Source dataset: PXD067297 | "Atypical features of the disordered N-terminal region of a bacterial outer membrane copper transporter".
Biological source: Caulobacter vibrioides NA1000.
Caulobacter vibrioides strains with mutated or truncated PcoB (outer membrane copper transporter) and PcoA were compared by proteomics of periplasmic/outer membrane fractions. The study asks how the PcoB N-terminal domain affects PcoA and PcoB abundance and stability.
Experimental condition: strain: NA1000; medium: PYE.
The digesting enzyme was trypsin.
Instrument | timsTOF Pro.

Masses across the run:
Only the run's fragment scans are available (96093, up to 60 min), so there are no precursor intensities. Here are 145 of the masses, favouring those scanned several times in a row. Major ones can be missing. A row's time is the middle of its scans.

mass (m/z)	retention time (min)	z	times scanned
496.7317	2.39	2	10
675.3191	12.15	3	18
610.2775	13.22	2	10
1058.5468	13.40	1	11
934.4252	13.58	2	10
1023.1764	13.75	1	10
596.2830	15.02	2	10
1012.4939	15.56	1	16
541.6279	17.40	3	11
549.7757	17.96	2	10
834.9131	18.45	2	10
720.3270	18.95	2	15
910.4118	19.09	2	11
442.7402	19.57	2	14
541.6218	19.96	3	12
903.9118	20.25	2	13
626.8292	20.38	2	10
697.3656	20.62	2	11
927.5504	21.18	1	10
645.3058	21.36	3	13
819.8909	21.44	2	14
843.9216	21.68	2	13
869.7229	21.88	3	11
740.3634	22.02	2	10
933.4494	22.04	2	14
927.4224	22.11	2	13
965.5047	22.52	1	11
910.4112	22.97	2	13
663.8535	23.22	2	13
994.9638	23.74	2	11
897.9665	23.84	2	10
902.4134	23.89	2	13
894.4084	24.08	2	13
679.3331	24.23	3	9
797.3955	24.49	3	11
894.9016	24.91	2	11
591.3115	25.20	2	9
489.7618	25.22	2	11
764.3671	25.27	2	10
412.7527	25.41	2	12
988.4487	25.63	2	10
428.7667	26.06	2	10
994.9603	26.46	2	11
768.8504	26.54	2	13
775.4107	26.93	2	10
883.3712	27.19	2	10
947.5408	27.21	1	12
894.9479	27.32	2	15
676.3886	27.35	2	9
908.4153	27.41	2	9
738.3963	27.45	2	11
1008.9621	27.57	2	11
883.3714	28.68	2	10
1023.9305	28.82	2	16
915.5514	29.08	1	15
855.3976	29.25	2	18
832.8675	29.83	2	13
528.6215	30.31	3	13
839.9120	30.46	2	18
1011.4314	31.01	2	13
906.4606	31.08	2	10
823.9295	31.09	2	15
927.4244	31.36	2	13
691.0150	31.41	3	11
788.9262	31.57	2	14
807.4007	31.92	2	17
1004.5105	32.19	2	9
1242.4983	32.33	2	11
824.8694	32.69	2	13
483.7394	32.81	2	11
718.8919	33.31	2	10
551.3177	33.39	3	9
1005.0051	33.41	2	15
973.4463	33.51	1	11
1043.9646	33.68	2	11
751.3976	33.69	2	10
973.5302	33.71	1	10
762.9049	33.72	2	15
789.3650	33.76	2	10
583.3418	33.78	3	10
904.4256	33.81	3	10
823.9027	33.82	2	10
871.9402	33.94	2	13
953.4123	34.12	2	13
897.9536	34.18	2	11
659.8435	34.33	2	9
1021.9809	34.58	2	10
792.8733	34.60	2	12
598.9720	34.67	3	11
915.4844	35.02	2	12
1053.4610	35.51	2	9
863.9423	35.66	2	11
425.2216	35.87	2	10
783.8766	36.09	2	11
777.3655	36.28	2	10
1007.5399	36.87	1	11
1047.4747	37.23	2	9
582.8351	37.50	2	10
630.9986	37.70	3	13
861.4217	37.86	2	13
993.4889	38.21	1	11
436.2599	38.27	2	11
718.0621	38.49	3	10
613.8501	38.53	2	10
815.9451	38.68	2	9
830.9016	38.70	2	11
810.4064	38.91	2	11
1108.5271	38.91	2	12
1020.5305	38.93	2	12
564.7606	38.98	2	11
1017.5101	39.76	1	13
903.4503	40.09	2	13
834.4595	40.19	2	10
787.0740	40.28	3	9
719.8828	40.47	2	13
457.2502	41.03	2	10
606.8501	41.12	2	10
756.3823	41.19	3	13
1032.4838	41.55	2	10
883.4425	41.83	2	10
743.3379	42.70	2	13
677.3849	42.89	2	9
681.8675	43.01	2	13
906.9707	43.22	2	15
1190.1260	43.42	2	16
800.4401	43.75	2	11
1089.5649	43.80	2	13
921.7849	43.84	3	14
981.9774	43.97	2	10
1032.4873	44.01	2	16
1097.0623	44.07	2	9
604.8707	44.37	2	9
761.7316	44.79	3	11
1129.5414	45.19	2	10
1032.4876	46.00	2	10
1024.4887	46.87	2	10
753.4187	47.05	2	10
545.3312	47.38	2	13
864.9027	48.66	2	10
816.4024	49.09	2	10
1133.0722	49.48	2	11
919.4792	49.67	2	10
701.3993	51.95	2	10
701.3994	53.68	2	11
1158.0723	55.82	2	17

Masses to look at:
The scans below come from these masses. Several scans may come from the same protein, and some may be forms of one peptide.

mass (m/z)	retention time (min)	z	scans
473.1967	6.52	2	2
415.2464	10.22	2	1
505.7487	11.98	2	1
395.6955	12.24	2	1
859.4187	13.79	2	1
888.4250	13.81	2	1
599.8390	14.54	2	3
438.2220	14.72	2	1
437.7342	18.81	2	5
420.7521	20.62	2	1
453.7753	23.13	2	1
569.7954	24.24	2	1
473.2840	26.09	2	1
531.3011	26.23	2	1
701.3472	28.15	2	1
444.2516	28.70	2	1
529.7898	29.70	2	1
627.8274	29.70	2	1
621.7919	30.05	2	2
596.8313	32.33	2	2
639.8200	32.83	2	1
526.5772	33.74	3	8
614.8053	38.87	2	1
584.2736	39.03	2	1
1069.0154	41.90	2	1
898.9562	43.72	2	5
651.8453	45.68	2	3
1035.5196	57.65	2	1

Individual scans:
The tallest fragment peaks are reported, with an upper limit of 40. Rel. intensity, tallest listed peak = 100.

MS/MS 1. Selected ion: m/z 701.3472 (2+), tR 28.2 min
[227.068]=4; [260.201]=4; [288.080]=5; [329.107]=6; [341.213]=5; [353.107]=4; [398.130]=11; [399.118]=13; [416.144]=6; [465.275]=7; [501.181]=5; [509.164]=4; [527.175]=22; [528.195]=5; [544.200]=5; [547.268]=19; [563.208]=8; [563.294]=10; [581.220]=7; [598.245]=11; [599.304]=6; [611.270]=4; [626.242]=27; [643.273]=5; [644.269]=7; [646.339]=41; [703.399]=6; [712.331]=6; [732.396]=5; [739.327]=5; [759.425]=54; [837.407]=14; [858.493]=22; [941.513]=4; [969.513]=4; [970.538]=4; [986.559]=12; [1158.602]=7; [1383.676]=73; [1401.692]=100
Peaks accounted for: y2 = 260.201 | y5 = 547.268 | y6 = 646.339 | y7 = 759.425 | y8 = 858.493 | y9 = 986.559 | y11 = 1158.602 | b4 = 416.144 | b5 = 544.200 | b6 = 643.273 | y9-NH3 = 969.513 | b2-NH3 = 227.068 | b4-H2O = 398.130 | b4-NH3 = 399.118 | b5-NH3 = 527.175 | b6-NH3 = 626.242 | b7-NH3 = 739.327 | b8-H2O = 837.407 | p = 1401.692
Candidates, best first:
- QDGDQVIVDGDLK [99%]
Source protein: Putative auto-transporter adhesin head GIN domain-containing protein (CCNA_01303, A0A0H3C707)

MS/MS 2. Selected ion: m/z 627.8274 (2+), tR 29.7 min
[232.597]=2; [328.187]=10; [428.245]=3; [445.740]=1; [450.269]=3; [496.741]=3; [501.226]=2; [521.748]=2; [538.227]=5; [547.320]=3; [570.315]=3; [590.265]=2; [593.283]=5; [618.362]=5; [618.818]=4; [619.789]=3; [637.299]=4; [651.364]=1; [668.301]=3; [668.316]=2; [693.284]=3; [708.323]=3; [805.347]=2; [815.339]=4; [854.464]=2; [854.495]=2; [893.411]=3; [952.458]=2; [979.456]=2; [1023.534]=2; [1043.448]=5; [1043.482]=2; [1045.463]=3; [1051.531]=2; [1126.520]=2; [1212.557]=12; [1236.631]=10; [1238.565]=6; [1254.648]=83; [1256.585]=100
Peaks accounted for: y4 = 450.269 | y5 = 547.320 | y6 = 618.362 | y8 = 854.495 | y11++ = 570.315 | b5 = 538.227 | b6 = 637.299 | b7 = 708.323 | b9 = 952.458 | b10 = 1051.531 | a10 = 1023.534 | p-H2O++ = 618.818 | p = 1254.648
Candidates, best first:
- N(deam)GVEHVAPFVGK [90%]
Source protein: 2-dehydropantoate 2-reductase (CC_0261, Q9ABG6)

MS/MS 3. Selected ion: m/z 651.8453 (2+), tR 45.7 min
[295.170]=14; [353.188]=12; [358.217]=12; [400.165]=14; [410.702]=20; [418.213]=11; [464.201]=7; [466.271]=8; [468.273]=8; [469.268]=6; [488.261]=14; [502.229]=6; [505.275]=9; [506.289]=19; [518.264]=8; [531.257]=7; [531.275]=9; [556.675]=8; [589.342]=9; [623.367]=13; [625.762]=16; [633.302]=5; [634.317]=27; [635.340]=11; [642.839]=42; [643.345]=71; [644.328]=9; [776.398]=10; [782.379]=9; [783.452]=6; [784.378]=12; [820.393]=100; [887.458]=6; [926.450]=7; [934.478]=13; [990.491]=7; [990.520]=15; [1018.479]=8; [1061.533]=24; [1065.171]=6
Peaks accounted for: y5 = 505.275 | y6 = 634.317 | y7 = 820.393 | y7++ = 410.702 | y9 = 990.491 | y10 = 1061.533 | y10++ = 531.275 | b4-NH3 = 353.188 | b5-NH3 = 466.271 | p-H2O++ = 642.839
Candidates, best first:
- QLAGLWEFPGGK [90%]
Source protein: 8-oxo-dGTP diphosphatase (CCNA_00876, A0A0H3C810)

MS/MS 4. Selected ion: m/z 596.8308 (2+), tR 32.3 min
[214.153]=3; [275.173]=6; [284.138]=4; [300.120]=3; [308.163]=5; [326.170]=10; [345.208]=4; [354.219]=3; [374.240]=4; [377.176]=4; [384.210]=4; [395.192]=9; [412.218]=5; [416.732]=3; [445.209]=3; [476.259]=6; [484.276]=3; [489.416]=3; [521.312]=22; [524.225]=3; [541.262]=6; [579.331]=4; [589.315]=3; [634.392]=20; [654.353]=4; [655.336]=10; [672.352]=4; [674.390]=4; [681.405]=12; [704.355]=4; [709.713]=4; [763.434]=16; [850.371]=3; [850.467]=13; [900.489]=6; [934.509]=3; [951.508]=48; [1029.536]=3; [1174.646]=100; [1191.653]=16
Peaks accounted for: y2 = 275.173 | y3 = 374.240 | y4 = 521.312 | y5 = 634.392 | y6 = 763.434 | y7 = 850.467 | y8 = 951.508 | y8++ = 476.259 | b6 = 672.352 | y7-H2O++ = 416.732 | b3-NH3 = 326.170 | b4-H2O = 412.218 | b5-H2O = 541.262 | b6-H2O = 654.353 | b6-NH3 = 655.336 | b8-H2O = 900.489 | b9-NH3 = 1029.536 | a2 = 214.153
Candidates, best first:
- QITSEIFVQK [99%]
Source protein: HATPase superfamily protein (CCNA_01083, A0A0H3C7A1)

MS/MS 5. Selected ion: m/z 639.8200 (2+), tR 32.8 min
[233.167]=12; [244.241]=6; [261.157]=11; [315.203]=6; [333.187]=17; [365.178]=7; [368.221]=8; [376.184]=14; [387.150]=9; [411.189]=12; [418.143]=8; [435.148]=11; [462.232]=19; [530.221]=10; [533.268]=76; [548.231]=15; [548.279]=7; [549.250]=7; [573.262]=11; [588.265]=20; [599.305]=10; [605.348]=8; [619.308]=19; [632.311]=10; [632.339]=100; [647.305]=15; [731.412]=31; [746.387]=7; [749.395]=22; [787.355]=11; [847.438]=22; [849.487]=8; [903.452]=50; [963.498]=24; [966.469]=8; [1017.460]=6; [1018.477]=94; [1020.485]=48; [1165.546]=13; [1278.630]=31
Peaks accounted for: y3 = 333.187 | y4 = 462.232 | y5 = 533.268 | y6 = 632.339 | y7 = 731.412 | y9 = 903.452 | y10 = 1018.477 | y11 = 1165.546 | b2 = 261.157 | b3 = 376.184 | b5 = 548.231 | b6 = 647.305 | b7 = 746.387 | b5-H2O = 530.221 | a2 = 233.167 | a6 = 619.308 | p = 1278.630 | internal-DGDV = 387.150 | internal-FDGD = 435.148
Candidates, best first:
- LFDGDVVAEASR [99%]
Source protein: Protein ydhR (CCNA_01912, A0A0H3C7Q3)

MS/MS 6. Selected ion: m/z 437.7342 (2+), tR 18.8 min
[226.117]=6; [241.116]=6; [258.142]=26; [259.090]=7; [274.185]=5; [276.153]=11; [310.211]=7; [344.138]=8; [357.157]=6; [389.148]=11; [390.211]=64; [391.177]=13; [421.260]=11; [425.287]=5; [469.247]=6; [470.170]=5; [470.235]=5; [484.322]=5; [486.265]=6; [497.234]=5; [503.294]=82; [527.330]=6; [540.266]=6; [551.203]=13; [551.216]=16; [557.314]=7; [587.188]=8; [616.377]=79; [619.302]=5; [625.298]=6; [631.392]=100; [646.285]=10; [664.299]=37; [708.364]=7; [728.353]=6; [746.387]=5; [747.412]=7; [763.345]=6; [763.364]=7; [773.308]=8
Peaks accounted for: y4 = 390.211 | y5 = 503.294 | y6 = 616.377 | b2 = 259.090 | y5-NH3 = 486.265
Candidates, best first:
- EEILGSAR [90%]
Source protein: TetR-family transcriptional regulator (CCNA_00967, A0A0H3C628)

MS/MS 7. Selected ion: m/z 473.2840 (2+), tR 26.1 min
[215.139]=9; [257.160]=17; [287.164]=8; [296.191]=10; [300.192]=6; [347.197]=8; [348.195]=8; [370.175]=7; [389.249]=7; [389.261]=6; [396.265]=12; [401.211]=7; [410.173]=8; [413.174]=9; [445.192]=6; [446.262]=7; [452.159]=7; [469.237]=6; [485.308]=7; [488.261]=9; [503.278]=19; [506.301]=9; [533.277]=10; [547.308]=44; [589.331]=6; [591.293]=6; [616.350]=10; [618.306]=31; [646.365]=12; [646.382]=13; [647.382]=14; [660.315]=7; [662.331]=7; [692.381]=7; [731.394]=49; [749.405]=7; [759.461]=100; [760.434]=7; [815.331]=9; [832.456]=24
Peaks accounted for: y3 = 347.197 | y4 = 446.262 | y5 = 547.308 | y6 = 646.382 | y7 = 759.461 | b3 = 300.192
Candidates, best first:
- SVLVTVEAK [99%]
Source protein: PiuB-related membrane protein (CCNA_03616, A0A0H3CDU1)

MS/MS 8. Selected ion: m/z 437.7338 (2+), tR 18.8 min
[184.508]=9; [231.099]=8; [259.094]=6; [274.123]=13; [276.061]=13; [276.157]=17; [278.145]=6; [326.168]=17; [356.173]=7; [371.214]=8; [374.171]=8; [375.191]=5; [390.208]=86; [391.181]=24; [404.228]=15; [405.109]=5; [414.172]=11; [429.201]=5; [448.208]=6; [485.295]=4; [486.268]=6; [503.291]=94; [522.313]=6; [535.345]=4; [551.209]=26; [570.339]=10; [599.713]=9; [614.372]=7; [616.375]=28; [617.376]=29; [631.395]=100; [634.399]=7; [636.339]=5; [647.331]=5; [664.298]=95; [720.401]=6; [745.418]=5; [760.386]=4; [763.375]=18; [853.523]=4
Same precursor as scan 6 and at about the same time. Shared peaks include that scan's b2, y4, y5 and y6.
Peaks accounted for: y4 = 390.208 | y5 = 503.291 | y6 = 616.375 | y7 = 745.418 | b2 = 259.094 | y5-NH3 = 486.268 | a2 = 231.099
Candidates, best first:
- EEILGSAR [99%]
Source protein: TetR-family transcriptional regulator (CCNA_00967, A0A0H3C628)

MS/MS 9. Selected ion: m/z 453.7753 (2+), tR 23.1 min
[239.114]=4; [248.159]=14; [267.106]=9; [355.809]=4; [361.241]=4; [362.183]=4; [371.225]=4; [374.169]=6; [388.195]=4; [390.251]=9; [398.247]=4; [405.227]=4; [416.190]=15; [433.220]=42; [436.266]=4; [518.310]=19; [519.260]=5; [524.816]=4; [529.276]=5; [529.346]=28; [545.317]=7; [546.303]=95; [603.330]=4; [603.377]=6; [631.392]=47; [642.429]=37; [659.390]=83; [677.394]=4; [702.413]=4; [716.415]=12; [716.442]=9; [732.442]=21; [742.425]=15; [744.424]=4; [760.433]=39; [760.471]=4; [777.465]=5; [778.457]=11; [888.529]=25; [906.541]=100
Peaks accounted for: y2 = 248.159 | y3 = 361.241 | y5 = 603.377 | b3 = 433.220 | b4 = 546.303 | b5 = 659.390 | b6 = 760.433 | y6-H2O = 732.442 | b3-NH3 = 416.190 | b4-NH3 = 529.276 | b6-H2O = 742.425 | a3 = 405.227 | a4 = 518.310 | a5 = 631.392 | p = 906.541
Candidates, best first:
- RFEIITK [99%]
Source protein: HATPase superfamily protein (CCNA_01083, A0A0H3C7A1)

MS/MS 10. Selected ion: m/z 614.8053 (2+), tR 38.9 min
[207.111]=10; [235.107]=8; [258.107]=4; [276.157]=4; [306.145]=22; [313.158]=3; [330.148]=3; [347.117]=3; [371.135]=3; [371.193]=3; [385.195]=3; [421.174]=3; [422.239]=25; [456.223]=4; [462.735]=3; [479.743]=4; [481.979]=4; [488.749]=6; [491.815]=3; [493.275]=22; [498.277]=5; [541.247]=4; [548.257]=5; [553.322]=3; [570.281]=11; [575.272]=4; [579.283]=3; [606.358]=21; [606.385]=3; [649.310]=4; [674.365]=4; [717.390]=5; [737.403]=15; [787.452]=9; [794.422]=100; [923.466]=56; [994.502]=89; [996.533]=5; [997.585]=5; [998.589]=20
Peaks accounted for: y4 = 422.239 | y5 = 493.275 | y6 = 606.358 | y7 = 737.403 | y8 = 794.422 | y9 = 923.466 | y10 = 994.502 | y11++ = 579.283 | b2 = 235.107 | b3 = 306.145 | y10-H2O++ = 488.749 | y11-H2O++ = 570.281 | a2 = 207.111 | internal-AEG = 258.107 | internal-YAEG = 421.174
Candidates, best first:
- AYAEGMLAGFAK [99%]
Source protein: Protein ydhR (CCNA_01912, A0A0H3C7Q3)

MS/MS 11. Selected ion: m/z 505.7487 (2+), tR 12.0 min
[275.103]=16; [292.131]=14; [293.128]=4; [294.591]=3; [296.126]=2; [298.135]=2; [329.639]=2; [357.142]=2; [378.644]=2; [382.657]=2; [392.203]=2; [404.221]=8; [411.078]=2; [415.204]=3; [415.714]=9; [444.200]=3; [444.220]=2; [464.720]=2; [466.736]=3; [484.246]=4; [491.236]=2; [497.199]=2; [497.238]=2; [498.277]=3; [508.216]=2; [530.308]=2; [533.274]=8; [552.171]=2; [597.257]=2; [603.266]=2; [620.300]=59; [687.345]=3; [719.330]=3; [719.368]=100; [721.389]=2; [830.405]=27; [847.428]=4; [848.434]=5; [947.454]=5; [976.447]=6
Peaks accounted for: y3 = 404.221 | y4 = 533.274 | y5 = 620.300 | y6 = 719.368 | y7 = 847.428 | b2 = 292.131 | y5-NH3 = 603.266 | y7-NH3 = 830.405 | y7-H2O++ = 415.204 | b2-NH3 = 275.103 | p-NH3++ = 497.238
Candidates, best first:
- YQVSEQTR [99%]
Source protein: HATPase superfamily protein (CCNA_01083, A0A0H3C7A1)

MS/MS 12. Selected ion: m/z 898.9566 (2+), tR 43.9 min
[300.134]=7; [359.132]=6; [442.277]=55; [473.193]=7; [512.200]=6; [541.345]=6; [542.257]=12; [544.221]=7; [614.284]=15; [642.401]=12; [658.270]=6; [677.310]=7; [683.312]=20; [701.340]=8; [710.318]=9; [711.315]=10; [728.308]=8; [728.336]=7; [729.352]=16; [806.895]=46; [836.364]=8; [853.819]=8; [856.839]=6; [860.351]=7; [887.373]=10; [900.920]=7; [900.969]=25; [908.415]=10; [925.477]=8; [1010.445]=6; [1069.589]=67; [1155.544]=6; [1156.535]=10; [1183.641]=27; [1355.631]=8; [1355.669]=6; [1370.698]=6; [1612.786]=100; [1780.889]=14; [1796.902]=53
Peaks accounted for: y4 = 442.277 | y5 = 541.345 | y6 = 642.401 | y10 = 1069.589 | y11 = 1183.641 | y15 = 1612.786 | y15++ = 806.895 | b6 = 614.284 | b7 = 728.336 | b11 = 1155.544 | b13 = 1355.631 | b7-H2O = 710.318 | b7-NH3 = 711.315 | b10-NH3 = 1010.445 | p = 1796.902 | internal-WGD = 359.132
Candidates, best first:
- AIWGDANPAMQTVPGLR [90%]
Source protein: Protein ydhR (CCNA_01912, A0A0H3C7Q3)

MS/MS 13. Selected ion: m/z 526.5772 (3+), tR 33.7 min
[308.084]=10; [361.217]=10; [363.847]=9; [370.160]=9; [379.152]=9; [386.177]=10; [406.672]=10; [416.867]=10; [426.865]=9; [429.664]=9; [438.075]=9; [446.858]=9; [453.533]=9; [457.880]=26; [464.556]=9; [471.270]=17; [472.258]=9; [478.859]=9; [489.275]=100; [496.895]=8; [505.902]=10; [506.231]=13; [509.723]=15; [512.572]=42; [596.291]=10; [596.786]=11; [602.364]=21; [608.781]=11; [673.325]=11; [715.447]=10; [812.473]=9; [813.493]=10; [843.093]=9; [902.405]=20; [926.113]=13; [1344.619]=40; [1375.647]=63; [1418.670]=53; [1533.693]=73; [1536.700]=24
Peaks accounted for: none made
Candidates, best first: unknown

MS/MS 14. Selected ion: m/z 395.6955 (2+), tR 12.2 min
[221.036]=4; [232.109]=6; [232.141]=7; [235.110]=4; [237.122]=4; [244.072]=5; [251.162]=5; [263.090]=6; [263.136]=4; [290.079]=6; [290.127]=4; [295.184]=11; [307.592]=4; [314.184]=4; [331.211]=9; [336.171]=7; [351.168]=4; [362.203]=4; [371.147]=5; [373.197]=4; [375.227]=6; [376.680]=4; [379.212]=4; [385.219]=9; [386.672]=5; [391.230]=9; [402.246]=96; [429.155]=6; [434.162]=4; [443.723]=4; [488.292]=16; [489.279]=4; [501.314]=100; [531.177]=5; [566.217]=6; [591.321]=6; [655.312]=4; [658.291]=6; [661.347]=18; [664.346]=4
Peaks accounted for: y2 = 232.141 | y3 = 331.211 | y4 = 402.246 | y5 = 501.314 | y5++ = 251.162 | y6 = 661.347 | b2 = 290.079 | y3-NH3 = 314.184 | y4-NH3 = 385.219
Candidates, best first:
- EC(cam)VAVGR [99%]
Source protein: 2-dehydropantoate 2-reductase (CC_0261, Q9ABG6)

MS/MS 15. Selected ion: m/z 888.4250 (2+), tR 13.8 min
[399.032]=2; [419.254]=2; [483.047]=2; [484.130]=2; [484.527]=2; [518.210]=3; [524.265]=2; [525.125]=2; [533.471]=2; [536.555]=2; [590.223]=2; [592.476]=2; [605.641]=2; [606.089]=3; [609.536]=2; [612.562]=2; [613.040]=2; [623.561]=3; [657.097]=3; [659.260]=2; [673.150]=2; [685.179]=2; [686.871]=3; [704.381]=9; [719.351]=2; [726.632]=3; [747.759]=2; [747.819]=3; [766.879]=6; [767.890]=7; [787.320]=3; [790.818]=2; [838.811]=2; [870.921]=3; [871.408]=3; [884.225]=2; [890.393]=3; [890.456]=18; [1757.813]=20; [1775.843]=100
Peaks accounted for: y13++ = 766.879 | b4 = 518.210 | b6-NH3 = 659.260 | b7-NH3 = 787.320 | p = 1775.843
Candidates, best first:
- QDHHSAQQQDAIIER [60%]
- anything else [40%]
Source protein: HATPase superfamily protein (CCNA_01083, A0A0H3C7A1), if the peptide is right

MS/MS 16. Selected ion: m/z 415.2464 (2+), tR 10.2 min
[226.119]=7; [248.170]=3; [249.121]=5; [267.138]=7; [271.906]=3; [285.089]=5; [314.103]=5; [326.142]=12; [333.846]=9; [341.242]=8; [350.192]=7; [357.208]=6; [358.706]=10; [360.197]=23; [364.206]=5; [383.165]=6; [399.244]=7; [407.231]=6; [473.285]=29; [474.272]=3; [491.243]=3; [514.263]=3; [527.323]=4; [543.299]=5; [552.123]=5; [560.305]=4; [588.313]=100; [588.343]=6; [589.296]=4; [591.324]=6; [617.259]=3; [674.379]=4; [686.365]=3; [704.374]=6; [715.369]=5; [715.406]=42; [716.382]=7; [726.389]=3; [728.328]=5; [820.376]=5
Peaks accounted for: y3 = 360.197 | y4 = 473.285 | y5 = 588.313 | y6++ = 358.706 | b3 = 357.208 | b5 = 527.323 | y6-NH3++ = 350.192
Candidates, best first:
- LKDIGQR [99%]
Source protein: HATPase superfamily protein (CCNA_01083, A0A0H3C7A1)

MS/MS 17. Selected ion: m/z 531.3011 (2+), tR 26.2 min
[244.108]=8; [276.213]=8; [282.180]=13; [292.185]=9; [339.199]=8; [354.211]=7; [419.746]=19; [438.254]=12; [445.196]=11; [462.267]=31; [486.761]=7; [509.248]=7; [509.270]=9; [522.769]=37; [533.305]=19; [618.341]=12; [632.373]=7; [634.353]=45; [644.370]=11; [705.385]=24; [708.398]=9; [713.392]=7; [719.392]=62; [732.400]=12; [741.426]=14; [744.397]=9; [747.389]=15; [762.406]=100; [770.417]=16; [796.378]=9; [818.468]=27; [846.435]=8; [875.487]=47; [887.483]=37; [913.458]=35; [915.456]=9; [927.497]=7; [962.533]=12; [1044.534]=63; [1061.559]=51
Peaks accounted for: y4 = 462.267 | y5 = 533.305 | y6 = 634.353 | y7 = 705.385 | y8 = 762.406 | y9 = 875.487 | y9++ = 438.254 | y10 = 962.533 | b10 = 887.483 | y8-H2O = 744.397 | b3-H2O = 282.180 | b4-H2O = 339.199
Candidates, best first:
- VSLGATASLSR [99%]
Source protein: Putative outer membrane protein CC_0351 (CC_0351, Q9AB80)
Likely also present: WGVTDLDKK, charge 2, m/z 531.29; its peaks: b2 = 244.108 | y5 = 618.341 | y6 = 719.392 | y7 = 818.468 | b8 = 915.456

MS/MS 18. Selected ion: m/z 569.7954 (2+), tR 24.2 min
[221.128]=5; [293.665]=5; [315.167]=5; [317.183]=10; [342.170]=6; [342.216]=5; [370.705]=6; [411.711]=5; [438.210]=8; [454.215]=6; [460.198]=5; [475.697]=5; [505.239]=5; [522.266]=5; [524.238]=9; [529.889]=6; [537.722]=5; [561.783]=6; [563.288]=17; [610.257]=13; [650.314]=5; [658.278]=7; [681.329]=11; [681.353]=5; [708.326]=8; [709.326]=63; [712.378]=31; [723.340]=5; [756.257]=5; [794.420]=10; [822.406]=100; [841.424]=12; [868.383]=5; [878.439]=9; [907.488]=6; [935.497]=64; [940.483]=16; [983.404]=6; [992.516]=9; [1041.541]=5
Peaks accounted for: y3 = 317.183 | b5 = 438.210 | b7 = 610.257 | b8 = 709.326 | b9 = 822.406 | b9++ = 411.711 | b10 = 935.497 | b11 = 992.516 | a8 = 681.329 | a9 = 794.420
Candidates, best first:
- HVGGSGDVIIGQ [99%]
Source protein: Putative auto-transporter adhesin head GIN domain-containing protein (CCNA_01303, A0A0H3C707)

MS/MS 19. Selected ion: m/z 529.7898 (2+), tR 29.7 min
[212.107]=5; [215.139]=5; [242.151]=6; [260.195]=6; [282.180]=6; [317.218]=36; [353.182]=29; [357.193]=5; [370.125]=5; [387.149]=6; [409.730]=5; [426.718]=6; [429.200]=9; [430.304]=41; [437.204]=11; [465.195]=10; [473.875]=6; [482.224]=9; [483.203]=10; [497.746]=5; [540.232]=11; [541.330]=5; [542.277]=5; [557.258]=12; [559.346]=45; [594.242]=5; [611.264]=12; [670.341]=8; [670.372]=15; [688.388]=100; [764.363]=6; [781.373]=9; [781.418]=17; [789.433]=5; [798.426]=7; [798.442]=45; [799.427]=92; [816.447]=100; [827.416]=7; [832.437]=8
Peaks accounted for: y2 = 260.195 | y3 = 317.218 | y4 = 430.304 | y5 = 559.346 | y6 = 688.388 | y7 = 816.447 | y5-H2O = 541.330 | y6-H2O = 670.372 | y7-H2O = 798.442 | y7-NH3 = 799.427 | b3-H2O = 353.182 | b4-H2O = 482.224 | b5-H2O = 611.264 | b7-H2O = 781.373 | a2 = 215.139 | internal-LQ = 242.151 | internal-QEE = 387.149 | internal-EELG = 429.200
Candidates, best first:
- ELQEELGIK [99%]
Source protein: 8-oxo-dGTP diphosphatase (CCNA_00876, A0A0H3C810)

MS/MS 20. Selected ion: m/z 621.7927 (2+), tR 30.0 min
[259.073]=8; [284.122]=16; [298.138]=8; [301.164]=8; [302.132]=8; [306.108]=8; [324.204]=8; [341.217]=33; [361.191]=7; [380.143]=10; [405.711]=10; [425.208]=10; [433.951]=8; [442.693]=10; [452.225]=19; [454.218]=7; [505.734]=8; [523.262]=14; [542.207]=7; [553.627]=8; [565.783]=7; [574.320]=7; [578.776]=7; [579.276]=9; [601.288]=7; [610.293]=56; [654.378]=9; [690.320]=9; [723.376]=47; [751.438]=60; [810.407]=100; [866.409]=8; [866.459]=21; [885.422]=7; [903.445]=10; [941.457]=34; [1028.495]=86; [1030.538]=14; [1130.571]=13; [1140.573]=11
Peaks accounted for: y3 = 452.225 | y4 = 523.262 | y5 = 610.293 | y6 = 723.376 | y7 = 810.407 | y7++ = 405.711 | y8 = 941.457 | y9 = 1028.495 | b3 = 302.132 | y9-H2O++ = 505.734 | b3-H2O = 284.122
Candidates, best first:
- DVSMSLSANYR [99%]
Source protein: Putative outer membrane protein CC_0351 (CC_0351, Q9AB80)
Likely also present: LTYDPEALPPK, charge 2, m/z 622.33; its peaks: y3 = 341.217 | y6 = 654.378 | y7 = 751.438 | y8 = 866.459 | b8 = 903.445 | y10 = 1130.571

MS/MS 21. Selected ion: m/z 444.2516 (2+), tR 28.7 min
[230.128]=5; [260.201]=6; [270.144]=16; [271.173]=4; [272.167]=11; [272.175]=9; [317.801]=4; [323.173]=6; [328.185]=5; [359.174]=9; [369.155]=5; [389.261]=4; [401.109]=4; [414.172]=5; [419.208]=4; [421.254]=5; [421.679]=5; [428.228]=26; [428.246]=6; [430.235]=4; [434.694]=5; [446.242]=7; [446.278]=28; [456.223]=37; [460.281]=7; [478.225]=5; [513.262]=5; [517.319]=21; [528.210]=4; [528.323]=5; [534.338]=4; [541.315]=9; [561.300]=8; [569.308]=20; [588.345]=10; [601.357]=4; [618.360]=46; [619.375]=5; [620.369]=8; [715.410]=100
Peaks accounted for: y2 = 260.201 | y3 = 446.278 | y4 = 517.319 | y5 = 618.360 | y6 = 715.410 | b3 = 270.144 | internal-TAW = 359.174 | internal-PTAW = 456.223 | internal-PTAWI = 569.308
Candidates, best first:
- TAPTAWIK [99%]
Source protein: PiuB-related membrane protein (CCNA_03616, A0A0H3CDU1)

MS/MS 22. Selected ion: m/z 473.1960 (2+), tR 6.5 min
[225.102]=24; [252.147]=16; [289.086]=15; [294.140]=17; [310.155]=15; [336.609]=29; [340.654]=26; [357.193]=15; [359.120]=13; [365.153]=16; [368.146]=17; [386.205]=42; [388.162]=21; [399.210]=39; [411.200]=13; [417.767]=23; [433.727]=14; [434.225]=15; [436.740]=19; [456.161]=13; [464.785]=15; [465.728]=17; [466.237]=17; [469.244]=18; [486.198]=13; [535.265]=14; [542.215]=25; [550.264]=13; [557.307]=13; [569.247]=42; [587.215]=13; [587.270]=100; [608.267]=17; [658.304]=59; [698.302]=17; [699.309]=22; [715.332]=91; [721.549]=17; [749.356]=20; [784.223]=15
Peaks accounted for: y3 = 399.210 | y5 = 587.270 | y5++ = 294.140 | y6 = 658.304 | y7 = 715.332 | b4 = 359.120 | y7-NH3 = 698.302
Candidates, best first:
- DDGAGMSHR [98%]
Source protein: HATPase superfamily protein (CCNA_01083, A0A0H3C7A1)

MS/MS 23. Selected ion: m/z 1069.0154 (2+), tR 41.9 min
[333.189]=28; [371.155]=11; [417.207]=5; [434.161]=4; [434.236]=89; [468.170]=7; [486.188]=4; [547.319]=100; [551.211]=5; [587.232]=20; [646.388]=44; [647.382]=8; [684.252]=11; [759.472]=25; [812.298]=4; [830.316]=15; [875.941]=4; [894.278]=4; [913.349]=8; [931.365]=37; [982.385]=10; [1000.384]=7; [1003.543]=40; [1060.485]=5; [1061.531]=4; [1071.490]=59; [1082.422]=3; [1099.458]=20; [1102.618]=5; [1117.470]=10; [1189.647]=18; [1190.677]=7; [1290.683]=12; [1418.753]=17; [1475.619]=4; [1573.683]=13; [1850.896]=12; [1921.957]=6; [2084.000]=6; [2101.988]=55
Peaks accounted for: none made
Candidates, best first: no confident match

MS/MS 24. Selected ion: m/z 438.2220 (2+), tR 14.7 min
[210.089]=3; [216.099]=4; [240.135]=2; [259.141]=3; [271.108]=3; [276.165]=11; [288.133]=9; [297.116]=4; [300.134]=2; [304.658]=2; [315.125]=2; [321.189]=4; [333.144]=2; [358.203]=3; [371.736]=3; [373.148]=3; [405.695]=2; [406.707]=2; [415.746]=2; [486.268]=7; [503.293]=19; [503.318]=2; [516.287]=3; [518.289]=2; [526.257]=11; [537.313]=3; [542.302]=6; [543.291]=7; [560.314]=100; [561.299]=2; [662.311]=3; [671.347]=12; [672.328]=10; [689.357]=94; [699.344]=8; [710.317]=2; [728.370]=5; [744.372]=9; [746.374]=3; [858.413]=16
Peaks accounted for: y2 = 276.165 | y4 = 503.293 | y5 = 560.314 | y6 = 689.357 | b3 = 373.148 | y2-NH3 = 259.141 | y3-NH3 = 358.203 | y4-NH3 = 486.268 | y5-H2O = 542.302 | y5-NH3 = 543.291 | y6-H2O = 671.347 | y6-NH3 = 672.328 | a2 = 288.133
Candidates, best first:
- WEGQVTR [99%]
Source protein: 8-oxo-dGTP diphosphatase (CCNA_00876, A0A0H3C810)

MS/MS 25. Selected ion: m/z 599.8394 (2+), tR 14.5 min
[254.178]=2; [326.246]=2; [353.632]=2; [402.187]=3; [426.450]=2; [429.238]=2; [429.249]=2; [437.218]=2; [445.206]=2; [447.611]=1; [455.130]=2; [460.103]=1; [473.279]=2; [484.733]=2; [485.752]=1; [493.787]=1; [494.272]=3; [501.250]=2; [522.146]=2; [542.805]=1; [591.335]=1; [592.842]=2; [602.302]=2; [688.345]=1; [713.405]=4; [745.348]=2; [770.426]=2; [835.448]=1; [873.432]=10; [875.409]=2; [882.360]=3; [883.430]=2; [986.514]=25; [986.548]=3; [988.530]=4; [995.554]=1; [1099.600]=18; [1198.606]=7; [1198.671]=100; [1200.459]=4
Peaks accounted for: y4 = 429.249 | y6 = 713.405 | y7 = 873.432 | y7++ = 437.218 | y8 = 986.514 | y9 = 1099.600 | b3 = 326.246 | b6 = 770.426 | b8 = 995.554 | p-NH3++ = 591.335 | p = 1198.671
Candidates, best first:
- VLIC(cam)QRPQGK [99%]
Source protein: 8-oxo-dGTP diphosphatase (CCNA_00876, A0A0H3C810)

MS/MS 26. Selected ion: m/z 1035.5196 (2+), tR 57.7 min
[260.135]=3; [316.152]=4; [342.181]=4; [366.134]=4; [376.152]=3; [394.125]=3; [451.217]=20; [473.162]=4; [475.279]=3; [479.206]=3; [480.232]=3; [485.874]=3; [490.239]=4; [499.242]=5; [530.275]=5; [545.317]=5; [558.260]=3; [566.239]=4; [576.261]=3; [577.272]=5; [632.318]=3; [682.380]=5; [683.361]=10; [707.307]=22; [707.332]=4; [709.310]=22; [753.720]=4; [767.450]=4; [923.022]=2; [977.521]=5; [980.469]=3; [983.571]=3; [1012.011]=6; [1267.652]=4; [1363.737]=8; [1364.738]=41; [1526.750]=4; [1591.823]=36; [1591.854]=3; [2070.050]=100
Peaks accounted for: y4 = 545.317 | y8 = 983.571 | y12 = 1363.737 | y12++ = 682.380 | y14 = 1591.823 | b3 = 316.152 | b4 = 479.206 | b5 = 576.261 | b6 = 707.307 | b5-H2O = 558.260 | a4 = 451.217 | internal-DYP = 376.152
Candidates, best first:
- LSDYPMPPADEPLVAWLR [90%]
Source protein: 8-oxo-dGTP diphosphatase (CCNA_00876, A0A0H3C810)

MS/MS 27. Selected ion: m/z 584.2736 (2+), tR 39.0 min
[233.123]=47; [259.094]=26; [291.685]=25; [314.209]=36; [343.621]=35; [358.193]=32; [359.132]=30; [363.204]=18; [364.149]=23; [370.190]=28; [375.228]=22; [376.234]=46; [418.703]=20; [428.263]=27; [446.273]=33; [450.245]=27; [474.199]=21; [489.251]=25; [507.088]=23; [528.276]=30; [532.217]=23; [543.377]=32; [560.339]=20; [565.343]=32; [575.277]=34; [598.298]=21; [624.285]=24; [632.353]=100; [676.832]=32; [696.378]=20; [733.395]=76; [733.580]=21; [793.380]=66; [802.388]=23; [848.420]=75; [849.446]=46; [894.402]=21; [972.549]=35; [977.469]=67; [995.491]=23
Peaks accounted for: y3 = 375.228 | y4 = 446.273 | y5 = 632.353 | y6 = 733.395 | y7 = 848.420 | y8 = 995.491 | y4-H2O = 428.263 | y6-H2O++ = 358.193 | y8-H2O = 977.469 | y8-H2O++ = 489.251 | p-H2O++ = 575.277 | internal-FDT = 364.149 | internal-DTWA = 474.199
Candidates, best first:
- GDFDTWASLR [99%]
Source protein: HATPase superfamily protein (CCNA_01083, A0A0H3C7A1)

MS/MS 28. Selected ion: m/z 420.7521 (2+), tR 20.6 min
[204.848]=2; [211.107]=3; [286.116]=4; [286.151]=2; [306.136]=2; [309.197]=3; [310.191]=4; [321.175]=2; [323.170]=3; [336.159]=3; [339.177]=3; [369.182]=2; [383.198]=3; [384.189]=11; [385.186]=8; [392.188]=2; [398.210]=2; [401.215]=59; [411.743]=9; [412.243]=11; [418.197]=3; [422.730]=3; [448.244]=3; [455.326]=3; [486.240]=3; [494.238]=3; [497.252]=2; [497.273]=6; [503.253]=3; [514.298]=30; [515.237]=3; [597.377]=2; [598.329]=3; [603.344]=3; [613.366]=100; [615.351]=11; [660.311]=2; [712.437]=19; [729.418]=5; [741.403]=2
Peaks accounted for: y3 = 401.215 | y4 = 514.298 | y5 = 613.366 | y6 = 712.437 | y2-H2O = 286.151 | y3-H2O = 383.198 | y3-NH3 = 384.189 | y4-NH3 = 497.273 | b2-NH3 = 211.107 | b3-H2O = 309.197 | p-H2O++ = 411.743 | p-NH3++ = 412.243
Candidates, best first:
- QVVIPER [99%]
Source protein: PiuB-related membrane protein (CCNA_03616, A0A0H3CDU1)

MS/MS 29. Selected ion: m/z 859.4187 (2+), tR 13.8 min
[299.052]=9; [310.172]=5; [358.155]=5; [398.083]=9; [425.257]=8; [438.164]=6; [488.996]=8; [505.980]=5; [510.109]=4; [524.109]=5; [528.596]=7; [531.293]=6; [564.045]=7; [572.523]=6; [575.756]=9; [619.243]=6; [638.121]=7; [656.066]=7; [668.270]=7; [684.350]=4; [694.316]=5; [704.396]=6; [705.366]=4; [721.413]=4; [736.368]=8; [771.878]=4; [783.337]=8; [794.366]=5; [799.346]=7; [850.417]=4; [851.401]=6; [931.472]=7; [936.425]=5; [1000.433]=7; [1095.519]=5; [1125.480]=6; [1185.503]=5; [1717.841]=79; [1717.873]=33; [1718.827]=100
Peaks accounted for: none made
Candidates, best first: none found

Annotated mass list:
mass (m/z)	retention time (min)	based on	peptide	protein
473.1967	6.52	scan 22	DDGAGMSHR	HATPase superfamily protein (A0A0H3C7A1)
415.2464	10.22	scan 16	LKDIGQR	HATPase superfamily protein (A0A0H3C7A1)
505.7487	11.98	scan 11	YQVSEQTR	HATPase superfamily protein (A0A0H3C7A1)
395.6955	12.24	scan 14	EC(cam)VAVGR	CC_0261
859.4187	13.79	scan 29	unassigned	-
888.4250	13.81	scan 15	QDHHSAQQQDAIIER (uncertain)	HATPase superfamily protein (A0A0H3C7A1), if the peptide is right
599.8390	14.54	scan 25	VLIC(cam)QRPQGK	8-oxo-dGTP diphosphatase (A0A0H3C810)
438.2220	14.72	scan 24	WEGQVTR	8-oxo-dGTP diphosphatase (A0A0H3C810)
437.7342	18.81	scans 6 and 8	EEILGSAR	TetR-family transcriptional regulator (A0A0H3C628)
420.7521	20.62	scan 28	QVVIPER	PiuB-related membrane protein (A0A0H3CDU1)
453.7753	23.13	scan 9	RFEIITK	HATPase superfamily protein (A0A0H3C7A1)
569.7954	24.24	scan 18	HVGGSGDVIIGQ	Putative auto-transporter adhesin head GIN domain-containing protein (A0A0H3C707)
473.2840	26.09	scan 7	SVLVTVEAK	PiuB-related membrane protein (A0A0H3CDU1)
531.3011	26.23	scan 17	VSLGATASLSR	CC_0351
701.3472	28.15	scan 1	QDGDQVIVDGDLK	Putative auto-transporter adhesin head GIN domain-containing protein (A0A0H3C707)
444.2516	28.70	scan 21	TAPTAWIK	PiuB-related membrane protein (A0A0H3CDU1)
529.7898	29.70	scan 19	ELQEELGIK	8-oxo-dGTP diphosphatase (A0A0H3C810)
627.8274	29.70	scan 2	N(deam)GVEHVAPFVGK	CC_0261
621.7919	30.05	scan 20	DVSMSLSANYR	CC_0351
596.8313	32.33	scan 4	QITSEIFVQK	HATPase superfamily protein (A0A0H3C7A1)
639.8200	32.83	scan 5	LFDGDVVAEASR	Protein ydhR (A0A0H3C7Q3)
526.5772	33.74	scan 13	unassigned	-
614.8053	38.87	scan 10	AYAEGMLAGFAK	Protein ydhR (A0A0H3C7Q3)
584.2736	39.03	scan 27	GDFDTWASLR	HATPase superfamily protein (A0A0H3C7A1)
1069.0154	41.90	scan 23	unassigned	-
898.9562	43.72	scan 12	AIWGDANPAMQTVPGLR	Protein ydhR (A0A0H3C7Q3)
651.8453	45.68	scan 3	QLAGLWEFPGGK	8-oxo-dGTP diphosphatase (A0A0H3C810)
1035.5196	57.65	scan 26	LSDYPMPPADEPLVAWLR	8-oxo-dGTP diphosphatase (A0A0H3C810)

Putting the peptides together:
- Scans 1 and 18: 2 peptides of Putative auto-transporter adhesin head GIN domain-containing protein (CCNA_01303, A0A0H3C707). These scans cover residues 62-74 and 268-279 of its 279 residues.
- Scans 2 and 14: 2 peptides of 2-dehydropantoate 2-reductase (CC_0261, Q9ABG6). These scans cover residues 98-109 and 210-216 of its 290 residues.
- Scans 3, 19, 24, 25 and 26: 5 peptides of 8-oxo-dGTP diphosphatase (CCNA_00876, A0A0H3C810). These scans cover residues 20-41, 55-63, 94-100 and 114-131 of its 134 residues.
- Scans 4, 9, 11, 16, 22 and 27: 6 peptides of HATPase superfamily protein (CCNA_01083, A0A0H3C7A1). These scans cover residues 89-97, 153-159, 244-253, 486-493, 496-505 and 543-549 of its 663 residues. Scan 15 may belong here too.
- Scans 5, 10 and 12: 3 peptides of Protein ydhR (CCNA_01912, A0A0H3C7Q3). These scans cover residues 22-38, 65-76 and 86-97 of its 106 residues.
- Scans 7, 21 and 28: 3 peptides of PiuB-related membrane protein (CCNA_03616, A0A0H3CDU1). These scans cover residues 69-76, 88-94 and 98-106 of its 470 residues.
- Scans 17 and 20: 2 peptides of Putative outer membrane protein CC_0351 (CC_0351, Q9AB80). These scans cover residues 202-212 and 217-227 of its 254 residues.